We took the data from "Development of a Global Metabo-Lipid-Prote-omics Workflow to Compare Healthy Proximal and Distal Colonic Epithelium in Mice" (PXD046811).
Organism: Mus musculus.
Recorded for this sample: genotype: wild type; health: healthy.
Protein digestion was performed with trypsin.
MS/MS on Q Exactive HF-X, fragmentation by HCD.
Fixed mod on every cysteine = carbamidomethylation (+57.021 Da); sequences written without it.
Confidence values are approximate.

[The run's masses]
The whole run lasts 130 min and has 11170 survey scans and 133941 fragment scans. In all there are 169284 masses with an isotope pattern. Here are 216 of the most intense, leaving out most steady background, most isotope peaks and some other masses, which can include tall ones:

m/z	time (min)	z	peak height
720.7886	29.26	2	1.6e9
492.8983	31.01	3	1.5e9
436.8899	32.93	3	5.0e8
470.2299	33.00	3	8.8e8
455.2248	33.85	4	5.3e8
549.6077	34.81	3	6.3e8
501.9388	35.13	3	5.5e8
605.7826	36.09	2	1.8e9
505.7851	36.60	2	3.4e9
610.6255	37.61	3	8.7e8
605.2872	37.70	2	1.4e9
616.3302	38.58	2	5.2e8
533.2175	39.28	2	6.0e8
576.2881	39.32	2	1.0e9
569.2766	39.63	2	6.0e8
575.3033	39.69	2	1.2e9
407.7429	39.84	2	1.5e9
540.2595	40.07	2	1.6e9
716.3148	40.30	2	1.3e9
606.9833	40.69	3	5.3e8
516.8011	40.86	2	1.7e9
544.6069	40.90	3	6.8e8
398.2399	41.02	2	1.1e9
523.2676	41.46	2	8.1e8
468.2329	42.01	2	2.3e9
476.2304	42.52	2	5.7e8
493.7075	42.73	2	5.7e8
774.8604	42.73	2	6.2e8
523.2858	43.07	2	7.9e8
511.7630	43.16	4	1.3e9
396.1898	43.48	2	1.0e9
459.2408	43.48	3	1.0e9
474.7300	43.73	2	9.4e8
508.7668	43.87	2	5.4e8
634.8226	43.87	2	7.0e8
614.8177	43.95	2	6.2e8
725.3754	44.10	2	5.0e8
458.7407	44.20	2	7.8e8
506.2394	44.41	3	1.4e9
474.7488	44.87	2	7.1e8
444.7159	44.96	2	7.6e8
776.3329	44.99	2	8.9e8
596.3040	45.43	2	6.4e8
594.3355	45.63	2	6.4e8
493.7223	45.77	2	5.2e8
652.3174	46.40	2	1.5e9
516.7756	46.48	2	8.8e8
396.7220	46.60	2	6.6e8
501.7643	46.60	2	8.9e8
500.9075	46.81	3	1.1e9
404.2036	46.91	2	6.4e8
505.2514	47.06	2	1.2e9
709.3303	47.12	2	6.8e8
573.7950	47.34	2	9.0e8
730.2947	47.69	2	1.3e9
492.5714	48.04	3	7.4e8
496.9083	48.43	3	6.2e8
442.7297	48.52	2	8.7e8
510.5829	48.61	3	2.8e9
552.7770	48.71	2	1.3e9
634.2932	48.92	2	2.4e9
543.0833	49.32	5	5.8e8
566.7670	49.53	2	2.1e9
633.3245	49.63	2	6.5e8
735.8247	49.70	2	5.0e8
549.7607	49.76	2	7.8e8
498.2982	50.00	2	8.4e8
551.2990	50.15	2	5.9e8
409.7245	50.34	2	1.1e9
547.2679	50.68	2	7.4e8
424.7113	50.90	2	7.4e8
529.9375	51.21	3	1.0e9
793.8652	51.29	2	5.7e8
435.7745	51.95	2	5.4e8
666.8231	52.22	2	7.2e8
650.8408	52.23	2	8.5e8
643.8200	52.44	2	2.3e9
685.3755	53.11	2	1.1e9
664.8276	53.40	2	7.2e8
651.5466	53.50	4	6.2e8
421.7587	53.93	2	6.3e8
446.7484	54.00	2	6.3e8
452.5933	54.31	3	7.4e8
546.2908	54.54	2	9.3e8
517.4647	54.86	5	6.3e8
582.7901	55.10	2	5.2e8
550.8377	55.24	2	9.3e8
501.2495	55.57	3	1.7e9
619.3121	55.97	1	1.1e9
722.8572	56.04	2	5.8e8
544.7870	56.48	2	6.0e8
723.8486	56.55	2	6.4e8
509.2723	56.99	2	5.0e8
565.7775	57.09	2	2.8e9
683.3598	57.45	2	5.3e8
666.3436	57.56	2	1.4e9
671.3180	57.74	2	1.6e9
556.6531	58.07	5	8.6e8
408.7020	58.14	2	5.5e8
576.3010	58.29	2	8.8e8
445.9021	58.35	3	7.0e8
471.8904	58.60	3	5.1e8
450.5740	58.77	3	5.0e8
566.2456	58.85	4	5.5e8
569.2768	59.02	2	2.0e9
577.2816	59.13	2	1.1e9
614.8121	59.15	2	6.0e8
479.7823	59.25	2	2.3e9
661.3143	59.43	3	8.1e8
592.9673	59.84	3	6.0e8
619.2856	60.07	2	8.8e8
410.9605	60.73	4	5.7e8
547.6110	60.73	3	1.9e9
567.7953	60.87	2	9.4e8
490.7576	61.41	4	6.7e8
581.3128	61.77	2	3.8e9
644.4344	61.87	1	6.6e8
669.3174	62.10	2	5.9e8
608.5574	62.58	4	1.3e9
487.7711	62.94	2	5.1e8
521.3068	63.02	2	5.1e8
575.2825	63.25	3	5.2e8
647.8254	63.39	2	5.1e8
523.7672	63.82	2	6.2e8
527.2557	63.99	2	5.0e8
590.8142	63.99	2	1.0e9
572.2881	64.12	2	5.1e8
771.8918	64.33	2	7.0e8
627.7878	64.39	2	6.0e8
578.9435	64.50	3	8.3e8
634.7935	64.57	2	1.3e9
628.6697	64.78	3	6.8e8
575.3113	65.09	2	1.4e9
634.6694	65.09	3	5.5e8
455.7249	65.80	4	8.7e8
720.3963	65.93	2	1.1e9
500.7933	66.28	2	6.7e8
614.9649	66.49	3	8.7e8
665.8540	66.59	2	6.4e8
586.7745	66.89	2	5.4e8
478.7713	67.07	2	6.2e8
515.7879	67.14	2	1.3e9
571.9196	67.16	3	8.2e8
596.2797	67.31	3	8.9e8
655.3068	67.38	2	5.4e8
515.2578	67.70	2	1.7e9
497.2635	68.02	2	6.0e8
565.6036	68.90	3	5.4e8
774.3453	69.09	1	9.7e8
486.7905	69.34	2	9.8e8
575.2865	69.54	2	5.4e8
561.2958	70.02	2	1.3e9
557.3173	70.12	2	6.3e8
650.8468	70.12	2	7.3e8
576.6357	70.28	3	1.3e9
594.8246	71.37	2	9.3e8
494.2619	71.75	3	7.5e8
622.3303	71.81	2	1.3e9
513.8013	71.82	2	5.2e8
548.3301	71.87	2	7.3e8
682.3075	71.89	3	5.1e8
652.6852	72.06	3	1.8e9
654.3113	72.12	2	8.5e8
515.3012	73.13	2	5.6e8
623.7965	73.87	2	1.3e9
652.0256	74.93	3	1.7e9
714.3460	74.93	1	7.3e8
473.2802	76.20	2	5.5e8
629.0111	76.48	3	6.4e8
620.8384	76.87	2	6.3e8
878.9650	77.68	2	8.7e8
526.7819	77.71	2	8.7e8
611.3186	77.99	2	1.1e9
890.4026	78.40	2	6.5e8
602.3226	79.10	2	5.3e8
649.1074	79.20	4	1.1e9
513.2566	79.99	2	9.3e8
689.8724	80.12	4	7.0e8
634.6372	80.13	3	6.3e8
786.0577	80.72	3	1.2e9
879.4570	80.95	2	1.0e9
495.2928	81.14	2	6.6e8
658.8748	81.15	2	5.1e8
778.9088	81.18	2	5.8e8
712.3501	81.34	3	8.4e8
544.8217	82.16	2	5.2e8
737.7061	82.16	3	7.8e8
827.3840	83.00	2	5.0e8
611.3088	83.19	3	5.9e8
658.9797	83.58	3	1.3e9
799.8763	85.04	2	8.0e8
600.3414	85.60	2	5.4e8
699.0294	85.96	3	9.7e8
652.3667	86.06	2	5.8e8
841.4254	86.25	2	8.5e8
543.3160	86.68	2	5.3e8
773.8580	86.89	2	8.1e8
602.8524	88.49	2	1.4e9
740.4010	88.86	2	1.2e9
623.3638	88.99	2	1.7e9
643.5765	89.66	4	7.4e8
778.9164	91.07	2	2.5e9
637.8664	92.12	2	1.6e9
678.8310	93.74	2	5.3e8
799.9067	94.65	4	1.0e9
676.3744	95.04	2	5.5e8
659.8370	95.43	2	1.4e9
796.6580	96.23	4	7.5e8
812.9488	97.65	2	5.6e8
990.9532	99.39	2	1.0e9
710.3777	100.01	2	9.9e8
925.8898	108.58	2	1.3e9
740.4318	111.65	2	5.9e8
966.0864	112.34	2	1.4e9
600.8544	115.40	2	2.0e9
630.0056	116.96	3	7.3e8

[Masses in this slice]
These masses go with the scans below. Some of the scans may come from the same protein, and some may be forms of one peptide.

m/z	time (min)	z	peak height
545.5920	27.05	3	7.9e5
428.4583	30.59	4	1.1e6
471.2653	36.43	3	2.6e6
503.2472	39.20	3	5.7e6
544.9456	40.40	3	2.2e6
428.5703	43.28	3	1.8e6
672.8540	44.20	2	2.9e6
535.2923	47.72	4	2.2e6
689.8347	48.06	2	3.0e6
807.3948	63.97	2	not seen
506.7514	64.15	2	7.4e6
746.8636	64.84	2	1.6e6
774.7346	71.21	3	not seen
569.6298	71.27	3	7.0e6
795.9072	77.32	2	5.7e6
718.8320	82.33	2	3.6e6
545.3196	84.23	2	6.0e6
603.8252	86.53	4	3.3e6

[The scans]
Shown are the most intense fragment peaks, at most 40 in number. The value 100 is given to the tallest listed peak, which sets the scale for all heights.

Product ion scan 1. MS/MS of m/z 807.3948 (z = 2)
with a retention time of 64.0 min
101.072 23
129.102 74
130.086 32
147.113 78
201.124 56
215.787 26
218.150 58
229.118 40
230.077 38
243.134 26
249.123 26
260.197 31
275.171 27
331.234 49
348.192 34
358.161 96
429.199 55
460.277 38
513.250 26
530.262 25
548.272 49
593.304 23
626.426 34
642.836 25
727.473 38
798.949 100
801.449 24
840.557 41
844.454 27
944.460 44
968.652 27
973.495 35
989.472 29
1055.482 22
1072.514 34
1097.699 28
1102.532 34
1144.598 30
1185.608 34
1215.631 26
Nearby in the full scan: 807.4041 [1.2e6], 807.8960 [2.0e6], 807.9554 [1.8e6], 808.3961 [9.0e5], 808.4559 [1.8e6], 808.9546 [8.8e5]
Hits: {"DLEALQAQQDFAHK": 0.85, "another sequence or form": 0.15}
From: GRIP and coiled-coil domain-containing protein 2 (Gcc2, Q8CHG3)
Peak annotations: [(101.072, "Imm-Q"), (129.102, "y1-H2O"), (130.086, "y1-NH3"), (147.113, "y1"), (201.124, "a2"), (229.118, "b2"), (358.161, "b3"), (429.199, "b4"), (593.304, "y10++"), (944.460, "y8"), (1055.482, "y9-NH3"), (1072.514, "y9"), (1185.608, "y10")]
Likely also present: ESATEEKLTPVVLAK (2+), giving y2 218.150, y3 331.234, y6 626.426, y7 727.473, y8 840.557, y9 968.652, b9 989.472, y10 1097.699

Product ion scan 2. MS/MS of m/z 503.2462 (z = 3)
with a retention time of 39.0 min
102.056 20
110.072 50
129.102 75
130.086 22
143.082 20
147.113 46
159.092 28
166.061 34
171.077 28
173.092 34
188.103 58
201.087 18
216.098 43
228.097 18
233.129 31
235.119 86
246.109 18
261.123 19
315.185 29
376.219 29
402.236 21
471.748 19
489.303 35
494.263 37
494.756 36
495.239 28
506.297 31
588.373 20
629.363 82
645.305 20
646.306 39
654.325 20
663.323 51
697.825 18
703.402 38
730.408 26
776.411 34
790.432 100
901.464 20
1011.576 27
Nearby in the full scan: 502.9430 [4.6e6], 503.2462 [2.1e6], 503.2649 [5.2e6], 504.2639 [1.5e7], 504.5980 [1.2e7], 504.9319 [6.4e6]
Hits: {"AETEQQCLCLKK": 0.60, "another sequence or form": 0.40}
From: GRIP and coiled-coil domain-containing protein 2 (Gcc2, Q8CHG3), if the peptide is right
Peak annotations: [(102.056, "Imm-E"), (129.102, "y1-H2O"), (130.086, "y1-NH3"), (147.113, "y1"), (173.092, "a2"), (201.087, "b2"), (654.325, "y10++")]

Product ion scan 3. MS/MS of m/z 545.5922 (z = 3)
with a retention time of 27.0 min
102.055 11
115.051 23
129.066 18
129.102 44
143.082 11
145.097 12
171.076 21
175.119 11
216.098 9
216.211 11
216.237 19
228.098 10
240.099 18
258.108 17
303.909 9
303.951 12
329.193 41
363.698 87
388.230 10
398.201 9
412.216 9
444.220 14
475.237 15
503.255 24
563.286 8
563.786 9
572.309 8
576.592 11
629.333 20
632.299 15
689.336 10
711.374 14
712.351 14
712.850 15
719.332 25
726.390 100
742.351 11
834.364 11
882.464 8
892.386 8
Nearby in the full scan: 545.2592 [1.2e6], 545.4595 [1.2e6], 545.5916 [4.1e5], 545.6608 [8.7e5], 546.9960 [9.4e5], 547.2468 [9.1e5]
Hits: {"EQLKSQSDSEDNVR": 0.99}
From: GRIP and coiled-coil domain-containing protein 2 (Gcc2, Q8CHG3)
Peak annotations: [(102.055, "a1"), (175.119, "y1"), (240.099, "b2-H2O"), (258.108, "b2"), (388.230, "y3"), (503.255, "y4"), (632.299, "y5"), (689.336, "y12++"), (719.332, "y6"), (834.364, "y7")]

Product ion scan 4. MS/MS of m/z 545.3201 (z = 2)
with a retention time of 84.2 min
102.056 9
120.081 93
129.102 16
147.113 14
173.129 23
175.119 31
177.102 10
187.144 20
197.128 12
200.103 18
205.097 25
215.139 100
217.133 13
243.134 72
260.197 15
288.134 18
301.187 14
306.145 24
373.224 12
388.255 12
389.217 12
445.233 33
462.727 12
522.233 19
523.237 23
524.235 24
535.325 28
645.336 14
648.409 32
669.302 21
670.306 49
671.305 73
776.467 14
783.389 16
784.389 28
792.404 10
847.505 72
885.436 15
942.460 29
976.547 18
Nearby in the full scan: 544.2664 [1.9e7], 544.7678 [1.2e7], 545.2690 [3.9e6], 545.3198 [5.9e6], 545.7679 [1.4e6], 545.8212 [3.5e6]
Hits: {"LEAQLFQLK": 0.99}
From: GRIP and coiled-coil domain-containing protein 2 (Gcc2, Q8CHG3)
Peak annotations: [(102.056, "Imm-E"), (120.081, "Imm-F"), (129.102, "y1-H2O"), (147.113, "y1"), (200.103, "internal-AQ"), (215.139, "a2"), (243.134, "b2"), (260.197, "y2"), (388.255, "y3"), (389.217, "internal-QLF"), (535.325, "y4"), (648.409, "y5"), (776.467, "y6"), (847.505, "y7"), (976.547, "y8")]

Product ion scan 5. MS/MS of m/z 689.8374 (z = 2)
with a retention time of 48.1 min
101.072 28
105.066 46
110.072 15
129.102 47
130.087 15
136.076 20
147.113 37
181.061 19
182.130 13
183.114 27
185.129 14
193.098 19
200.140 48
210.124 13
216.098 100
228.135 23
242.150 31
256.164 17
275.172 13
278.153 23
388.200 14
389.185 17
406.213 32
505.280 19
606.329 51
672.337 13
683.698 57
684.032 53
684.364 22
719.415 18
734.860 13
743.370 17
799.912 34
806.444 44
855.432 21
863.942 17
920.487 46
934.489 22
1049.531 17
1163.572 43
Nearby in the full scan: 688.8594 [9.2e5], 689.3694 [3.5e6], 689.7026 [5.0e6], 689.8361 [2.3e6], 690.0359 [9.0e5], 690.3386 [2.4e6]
Hits: {"SQNDQSITVQMK": 0.99}
From: GRIP and coiled-coil domain-containing protein 2 (Gcc2, Q8CHG3)
Peak annotations: [(101.072, "Imm-Q"), (129.102, "y1-H2O"), (130.087, "y1-NH3"), (147.113, "y1"), (216.098, "b2"), (278.153, "y2"), (388.200, "y3-H2O"), (389.185, "y3-NH3"), (406.213, "y3"), (505.280, "y4"), (606.329, "y5"), (719.415, "y6"), (806.444, "y7"), (1049.531, "y9"), (1163.572, "y10")]

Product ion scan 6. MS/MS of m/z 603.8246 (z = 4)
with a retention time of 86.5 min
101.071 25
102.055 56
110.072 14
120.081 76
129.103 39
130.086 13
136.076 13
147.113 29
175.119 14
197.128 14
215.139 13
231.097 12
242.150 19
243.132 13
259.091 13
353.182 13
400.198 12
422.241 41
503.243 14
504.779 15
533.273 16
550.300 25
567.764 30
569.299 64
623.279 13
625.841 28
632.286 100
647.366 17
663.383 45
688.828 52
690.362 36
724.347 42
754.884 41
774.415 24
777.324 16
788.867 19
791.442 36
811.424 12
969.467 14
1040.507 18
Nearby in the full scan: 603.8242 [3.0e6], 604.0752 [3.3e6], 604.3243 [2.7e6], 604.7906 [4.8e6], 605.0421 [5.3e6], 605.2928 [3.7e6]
Hits: {"IKEHVSTVNELEELQLQFQK": 0.99}
From: GRIP and coiled-coil domain-containing protein 2 (Gcc2, Q8CHG3)
Peak annotations: [(101.071, "Imm-Q"), (102.055, "Imm-E"), (110.072, "Imm-H"), (120.081, "Imm-F"), (129.103, "y1-H2O"), (130.086, "y1-NH3"), (147.113, "y1"), (215.139, "internal-EL-CO"), (231.097, "internal-EE-CO"), (242.150, "internal-LQ"), (243.132, "internal-EL"), (259.091, "internal-EE"), (422.241, "y3"), (504.779, "b9++"), (533.273, "y4-NH3"), (550.300, "y4"), (569.299, "b10++"), (625.841, "b11++"), (663.383, "y5"), (690.362, "b12++"), (754.884, "b13++"), (774.415, "y6-NH3"), (791.442, "y6"), (811.424, "b14++")]

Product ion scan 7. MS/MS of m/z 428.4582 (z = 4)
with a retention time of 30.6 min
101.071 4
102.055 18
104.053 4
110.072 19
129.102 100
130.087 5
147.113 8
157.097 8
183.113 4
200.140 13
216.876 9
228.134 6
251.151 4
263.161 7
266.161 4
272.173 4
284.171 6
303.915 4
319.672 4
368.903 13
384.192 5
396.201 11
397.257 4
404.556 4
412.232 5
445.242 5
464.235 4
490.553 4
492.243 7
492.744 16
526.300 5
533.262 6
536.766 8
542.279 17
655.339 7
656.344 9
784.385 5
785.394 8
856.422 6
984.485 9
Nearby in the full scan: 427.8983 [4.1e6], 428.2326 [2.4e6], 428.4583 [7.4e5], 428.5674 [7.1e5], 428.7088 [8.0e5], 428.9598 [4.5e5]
Hits: {"IKTSHEEMDDLHQK": 0.90}
From: GRIP and coiled-coil domain-containing protein 2 (Gcc2, Q8CHG3)
Peak annotations: [(101.071, "Imm-Q"), (102.055, "Imm-E"), (104.053, "Imm-M"), (110.072, "Imm-H"), (129.102, "y1-H2O"), (130.087, "y1-NH3"), (147.113, "y1"), (263.161, "y4++"), (284.171, "b5++"), (412.232, "y3"), (490.553, "y12+++")]

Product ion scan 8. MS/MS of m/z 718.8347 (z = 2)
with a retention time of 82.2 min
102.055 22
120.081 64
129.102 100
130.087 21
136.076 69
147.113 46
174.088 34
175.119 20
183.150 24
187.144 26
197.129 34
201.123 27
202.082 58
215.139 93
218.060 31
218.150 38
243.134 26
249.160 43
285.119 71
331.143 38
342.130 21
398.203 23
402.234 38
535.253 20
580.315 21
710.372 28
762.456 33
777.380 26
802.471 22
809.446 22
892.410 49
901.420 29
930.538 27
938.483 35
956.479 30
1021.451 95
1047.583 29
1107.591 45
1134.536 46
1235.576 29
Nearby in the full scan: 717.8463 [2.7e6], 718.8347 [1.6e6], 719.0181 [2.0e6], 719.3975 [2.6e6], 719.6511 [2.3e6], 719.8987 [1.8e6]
Hits: {"NSTIEDLEQEMK": 0.99}
From: GRIP and coiled-coil domain-containing protein 2 (Gcc2, Q8CHG3)
Peak annotations: [(102.055, "Imm-E"), (129.102, "y1-H2O"), (130.087, "y1-NH3"), (147.113, "y1"), (174.088, "a2"), (202.082, "b2"), (285.119, "b3-H2O"), (398.203, "b4-H2O"), (535.253, "y4"), (777.380, "y6"), (892.410, "y7"), (1021.451, "y8"), (1134.536, "y9"), (1235.576, "y10")]

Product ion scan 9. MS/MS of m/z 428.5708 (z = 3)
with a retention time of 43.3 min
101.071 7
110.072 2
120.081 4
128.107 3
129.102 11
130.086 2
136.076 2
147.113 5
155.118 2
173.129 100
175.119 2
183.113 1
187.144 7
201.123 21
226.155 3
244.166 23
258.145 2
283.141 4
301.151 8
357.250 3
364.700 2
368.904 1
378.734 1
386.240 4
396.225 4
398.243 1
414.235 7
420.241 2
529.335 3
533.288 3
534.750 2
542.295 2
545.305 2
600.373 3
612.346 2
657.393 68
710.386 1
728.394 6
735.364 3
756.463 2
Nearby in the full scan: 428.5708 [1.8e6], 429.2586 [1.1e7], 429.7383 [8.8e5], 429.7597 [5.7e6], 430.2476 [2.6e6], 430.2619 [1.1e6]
Hits: {"TVETLQHQLSK": 0.90}
From: GRIP and coiled-coil domain-containing protein 2 (Gcc2, Q8CHG3)
Peak annotations: [(101.071, "Imm-Q"), (110.072, "Imm-H"), (129.102, "y1-H2O"), (130.086, "y1-NH3"), (147.113, "y1"), (173.129, "a2"), (183.113, "b2-H2O"), (201.123, "b2"), (533.288, "y9-H2O++"), (542.295, "y9++"), (612.346, "y5")]
Likely also present: TVGATALPK (2+), giving y2 244.166, b3 258.145, y3 357.250, y5 529.335, y6 600.373, y7 657.393, y8 756.463

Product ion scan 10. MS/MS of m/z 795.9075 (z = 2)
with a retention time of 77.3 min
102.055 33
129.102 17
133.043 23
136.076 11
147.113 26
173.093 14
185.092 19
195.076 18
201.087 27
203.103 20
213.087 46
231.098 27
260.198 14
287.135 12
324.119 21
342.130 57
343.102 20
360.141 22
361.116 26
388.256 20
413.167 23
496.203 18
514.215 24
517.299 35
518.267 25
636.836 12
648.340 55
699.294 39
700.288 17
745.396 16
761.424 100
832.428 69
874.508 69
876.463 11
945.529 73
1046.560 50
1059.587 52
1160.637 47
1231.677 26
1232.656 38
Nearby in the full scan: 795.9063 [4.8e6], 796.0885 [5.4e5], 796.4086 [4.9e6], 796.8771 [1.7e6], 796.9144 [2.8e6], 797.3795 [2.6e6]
Hits: {"ETEATNAILMEQIK": 0.99}
From: GRIP and coiled-coil domain-containing protein 2 (Gcc2, Q8CHG3)
Peak annotations: [(102.055, "a1"), (129.102, "y1-H2O"), (147.113, "y1"), (173.093, "internal-AT"), (201.087, "internal-EA"), (203.103, "a2"), (213.087, "b2-H2O"), (231.098, "b2"), (260.198, "y2"), (287.135, "internal-ATN"), (342.130, "b3-H2O"), (360.141, "b3"), (388.256, "y3"), (413.167, "b4-H2O"), (514.215, "b5-H2O"), (517.299, "y4"), (648.340, "y5"), (699.294, "b7-H2O"), (761.424, "y6"), (874.508, "y7"), (1059.587, "y9"), (1160.637, "y10"), (1231.677, "y11")]

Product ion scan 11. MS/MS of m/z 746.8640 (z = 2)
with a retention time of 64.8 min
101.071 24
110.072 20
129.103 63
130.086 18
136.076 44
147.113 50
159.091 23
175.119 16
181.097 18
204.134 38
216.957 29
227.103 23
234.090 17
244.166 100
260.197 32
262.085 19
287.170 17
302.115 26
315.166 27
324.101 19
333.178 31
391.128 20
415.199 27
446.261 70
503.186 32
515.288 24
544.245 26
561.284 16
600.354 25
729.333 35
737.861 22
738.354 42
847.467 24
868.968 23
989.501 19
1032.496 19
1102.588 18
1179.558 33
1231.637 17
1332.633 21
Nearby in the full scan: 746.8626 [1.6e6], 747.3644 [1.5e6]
Hits: {"CTELDKEVEELK": 0.90}
From: GRIP and coiled-coil domain-containing protein 2 (Gcc2, Q8CHG3)
Peak annotations: [(129.103, "y1-H2O"), (130.086, "y1-NH3"), (147.113, "y1"), (234.090, "a2"), (260.197, "y2"), (262.085, "b2"), (391.128, "b3"), (544.245, "b9-NH3++"), (729.333, "b6-H2O"), (737.861, "precursor-H2O++"), (738.354, "precursor-NH3++"), (989.501, "y8"), (1102.588, "y9"), (1231.637, "y10")]

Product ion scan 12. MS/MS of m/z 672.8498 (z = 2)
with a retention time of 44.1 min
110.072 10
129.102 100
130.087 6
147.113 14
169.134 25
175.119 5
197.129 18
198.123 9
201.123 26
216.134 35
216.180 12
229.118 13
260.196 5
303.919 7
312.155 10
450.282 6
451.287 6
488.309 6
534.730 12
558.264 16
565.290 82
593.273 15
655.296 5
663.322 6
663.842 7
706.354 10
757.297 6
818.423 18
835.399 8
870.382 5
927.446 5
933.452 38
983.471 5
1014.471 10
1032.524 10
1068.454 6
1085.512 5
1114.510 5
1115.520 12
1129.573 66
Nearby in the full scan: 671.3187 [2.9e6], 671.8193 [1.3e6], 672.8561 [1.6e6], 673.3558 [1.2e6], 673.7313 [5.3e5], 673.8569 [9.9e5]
Hits: {"SKPVDGGTDDIIK": 0.90}
From: GRIP and coiled-coil domain-containing protein 2 (Gcc2, Q8CHG3)
Peak annotations: [(129.102, "y1-H2O"), (130.087, "y1-NH3"), (147.113, "y1"), (169.134, "internal-PV-CO"), (197.129, "internal-PV"), (198.123, "b2-H2O"), (201.123, "internal-DI-CO"), (216.134, "b2"), (229.118, "internal-DI"), (260.196, "y2"), (312.155, "internal-PVD"), (488.309, "y4"), (565.290, "y11++"), (818.423, "y8"), (933.452, "y9"), (1032.524, "y10"), (1085.512, "b11"), (1129.573, "y11")]

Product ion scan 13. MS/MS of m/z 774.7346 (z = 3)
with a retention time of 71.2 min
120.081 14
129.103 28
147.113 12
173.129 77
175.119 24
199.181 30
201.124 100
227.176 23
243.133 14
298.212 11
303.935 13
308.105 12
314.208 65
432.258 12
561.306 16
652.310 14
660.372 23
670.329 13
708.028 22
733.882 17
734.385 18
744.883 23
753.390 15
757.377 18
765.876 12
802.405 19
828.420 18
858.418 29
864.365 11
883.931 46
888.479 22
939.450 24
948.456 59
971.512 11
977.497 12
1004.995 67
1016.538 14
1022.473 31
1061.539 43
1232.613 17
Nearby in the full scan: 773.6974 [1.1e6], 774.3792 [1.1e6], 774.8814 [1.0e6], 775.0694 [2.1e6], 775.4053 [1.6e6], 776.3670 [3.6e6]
Hits: {"SLLLEYDKQSEQLDVEKER": 0.99}
From: GRIP and coiled-coil domain-containing protein 2 (Gcc2, Q8CHG3)
Peak annotations: [(173.129, "a2"), (175.119, "y1"), (199.181, "internal-LL-CO"), (201.124, "b2"), (227.176, "internal-LL"), (243.133, "internal-LE"), (314.208, "b3"), (432.258, "y3"), (660.372, "y5"), (670.329, "y16+++"), (708.028, "y17+++"), (744.883, "y12++"), (802.405, "y13++"), (883.931, "y14++"), (888.479, "y7"), (939.450, "y15-H2O++"), (948.456, "y15++"), (1004.995, "y16++"), (1016.538, "y8"), (1061.539, "y17++"), (1232.613, "y10")]

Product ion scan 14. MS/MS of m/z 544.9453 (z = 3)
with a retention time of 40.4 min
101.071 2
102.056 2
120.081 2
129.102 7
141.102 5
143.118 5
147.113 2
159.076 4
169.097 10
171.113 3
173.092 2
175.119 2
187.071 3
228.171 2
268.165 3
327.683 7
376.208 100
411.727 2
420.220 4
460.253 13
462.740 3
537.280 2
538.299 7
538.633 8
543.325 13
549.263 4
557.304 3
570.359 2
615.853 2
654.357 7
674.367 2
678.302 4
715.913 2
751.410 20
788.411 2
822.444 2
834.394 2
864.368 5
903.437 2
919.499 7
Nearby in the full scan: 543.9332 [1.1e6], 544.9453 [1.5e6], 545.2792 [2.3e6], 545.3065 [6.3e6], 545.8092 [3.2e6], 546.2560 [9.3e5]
Hits: {"GKLATVAQGEEESASR": 0.90}
From: GRIP and coiled-coil domain-containing protein 2 (Gcc2, Q8CHG3)
Peak annotations: [(101.071, "Imm-Q"), (102.056, "Imm-E"), (141.102, "b3-H2O++"), (169.097, "b2-NH3"), (175.119, "y1"), (420.220, "y4"), (549.263, "y5"), (570.359, "b6"), (678.302, "y6"), (788.411, "y15++"), (864.368, "y8")]

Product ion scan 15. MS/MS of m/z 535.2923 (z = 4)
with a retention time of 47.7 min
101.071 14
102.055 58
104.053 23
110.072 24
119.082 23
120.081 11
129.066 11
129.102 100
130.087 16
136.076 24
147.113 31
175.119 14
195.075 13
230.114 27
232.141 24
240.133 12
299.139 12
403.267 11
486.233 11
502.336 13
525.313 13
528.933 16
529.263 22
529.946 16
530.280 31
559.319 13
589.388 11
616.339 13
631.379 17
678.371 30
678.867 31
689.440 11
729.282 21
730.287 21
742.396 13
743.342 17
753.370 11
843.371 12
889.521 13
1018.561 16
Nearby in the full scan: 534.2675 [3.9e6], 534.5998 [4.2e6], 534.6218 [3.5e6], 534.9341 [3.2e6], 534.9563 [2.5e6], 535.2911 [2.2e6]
Hits: {"KLEATSDEKQQEIIHLQK": 0.60, "another sequence or form": 0.40}
From: GRIP and coiled-coil domain-containing protein 2 (Gcc2, Q8CHG3), if the peptide is right
Peak annotations: [(101.071, "Imm-Q"), (102.055, "Imm-E"), (110.072, "Imm-H"), (129.102, "y1-H2O"), (130.087, "y1-NH3"), (147.113, "y1"), (525.313, "y4")]

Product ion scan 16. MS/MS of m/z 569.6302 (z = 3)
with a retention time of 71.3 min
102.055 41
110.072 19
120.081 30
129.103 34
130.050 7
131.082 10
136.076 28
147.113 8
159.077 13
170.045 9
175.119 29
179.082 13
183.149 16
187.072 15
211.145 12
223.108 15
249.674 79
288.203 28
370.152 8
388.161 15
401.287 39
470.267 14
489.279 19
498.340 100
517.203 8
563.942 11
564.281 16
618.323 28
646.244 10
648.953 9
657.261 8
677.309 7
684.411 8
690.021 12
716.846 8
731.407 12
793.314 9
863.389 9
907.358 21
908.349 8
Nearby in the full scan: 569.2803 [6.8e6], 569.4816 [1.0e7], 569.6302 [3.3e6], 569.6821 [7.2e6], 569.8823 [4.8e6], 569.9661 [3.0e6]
Hits: {"SAFNEKDALLETVNR": 0.90}
From: GRIP and coiled-coil domain-containing protein 2 (Gcc2, Q8CHG3)
Peak annotations: [(102.055, "Imm-E"), (120.081, "Imm-F"), (131.082, "a2"), (159.077, "b2"), (175.119, "y1"), (489.279, "y4"), (618.323, "y5"), (731.407, "y6"), (863.389, "b8")]

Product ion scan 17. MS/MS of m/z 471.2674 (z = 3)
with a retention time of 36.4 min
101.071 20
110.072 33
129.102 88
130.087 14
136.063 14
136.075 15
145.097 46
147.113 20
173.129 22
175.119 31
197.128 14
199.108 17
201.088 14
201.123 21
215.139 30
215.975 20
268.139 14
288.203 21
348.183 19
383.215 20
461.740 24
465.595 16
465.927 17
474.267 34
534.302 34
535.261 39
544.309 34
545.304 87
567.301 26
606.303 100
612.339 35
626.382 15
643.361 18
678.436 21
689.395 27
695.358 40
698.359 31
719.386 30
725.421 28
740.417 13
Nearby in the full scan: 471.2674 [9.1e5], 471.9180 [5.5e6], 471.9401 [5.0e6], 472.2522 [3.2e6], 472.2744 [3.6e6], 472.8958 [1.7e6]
Hits: {"KTVETLQHQLSK": 0.90}
From: GRIP and coiled-coil domain-containing protein 2 (Gcc2, Q8CHG3)
Peak annotations: [(101.071, "Imm-Q"), (110.072, "Imm-H"), (129.102, "y1-H2O"), (130.087, "y1-NH3"), (147.113, "y1"), (465.595, "precursor-NH3+++"), (465.927, "precursor-NH3+++ M+1"), (612.339, "y5"), (740.417, "y6")]

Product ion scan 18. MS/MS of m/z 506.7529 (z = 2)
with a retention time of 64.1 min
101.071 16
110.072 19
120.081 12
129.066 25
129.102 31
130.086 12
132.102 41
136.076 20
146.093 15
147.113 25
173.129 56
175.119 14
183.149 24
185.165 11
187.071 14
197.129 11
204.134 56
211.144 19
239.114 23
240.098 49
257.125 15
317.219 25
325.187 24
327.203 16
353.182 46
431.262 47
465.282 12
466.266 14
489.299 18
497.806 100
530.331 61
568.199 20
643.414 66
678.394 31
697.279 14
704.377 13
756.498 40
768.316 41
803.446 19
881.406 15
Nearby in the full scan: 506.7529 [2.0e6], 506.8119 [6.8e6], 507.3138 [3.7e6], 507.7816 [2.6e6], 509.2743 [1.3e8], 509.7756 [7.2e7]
Hits: {"SIDEHDAII": 0.90}
From: Porimin (Tmem123, Q91Z22)
Peak annotations: [(110.072, "Imm-H"), (132.102, "y1"), (173.129, "a2"), (697.279, "b6"), (768.316, "b7"), (881.406, "b8")]
Likely also present: QQILVNIGK (2+), giving y1 147.113, y2 204.134, b2 257.125, y3 317.219, y4 431.262, y5 530.331, y6 643.414, y7 756.498

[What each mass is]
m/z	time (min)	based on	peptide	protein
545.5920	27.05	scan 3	EQLKSQSDSEDNVR	Gcc2
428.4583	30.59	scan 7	IKTSHEEMDDLHQK	Gcc2
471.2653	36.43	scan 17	KTVETLQHQLSK	Gcc2
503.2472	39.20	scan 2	AETEQQCLCLKK (uncertain)	Gcc2, if the peptide is right
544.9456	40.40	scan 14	GKLATVAQGEEESASR	Gcc2
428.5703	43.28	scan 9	TVETLQHQLSK	Gcc2
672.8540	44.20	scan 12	SKPVDGGTDDIIK	Gcc2
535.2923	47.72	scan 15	KLEATSDEKQQEIIHLQK (uncertain)	Gcc2, if the peptide is right
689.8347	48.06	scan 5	SQNDQSITVQMK	Gcc2
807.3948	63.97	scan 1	DLEALQAQQDFAHK	Gcc2
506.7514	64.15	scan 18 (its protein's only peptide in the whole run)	SIDEHDAII	Tmem123 (rests on one peptide)
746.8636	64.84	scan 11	CTELDKEVEELK	Gcc2
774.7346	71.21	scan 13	SLLLEYDKQSEQLDVEKER	Gcc2
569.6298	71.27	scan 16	SAFNEKDALLETVNR	Gcc2
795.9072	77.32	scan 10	ETEATNAILMEQIK	Gcc2
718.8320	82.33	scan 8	NSTIEDLEQEMK	Gcc2
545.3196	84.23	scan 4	LEAQLFQLK	Gcc2
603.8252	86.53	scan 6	IKEHVSTVNELEELQLQFQK	Gcc2

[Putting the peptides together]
- Scans 1, 3, 4, 5, 6, 7, 8, 9, 10, 11, 12, 13, 14, 16 and 17: 15 peptides of GRIP and coiled-coil domain-containing protein 2 (Gcc2, Q8CHG3). These scans cover residues 47-71, 167-180, 520-534, 598-611, 655-666, 699-712, 1013-1031, 1106-1125, 1172-1183, 1448-1468, 1577-1590 and 1650-1665 of its 1680 residues. Scans 2 and 15 may belong here too.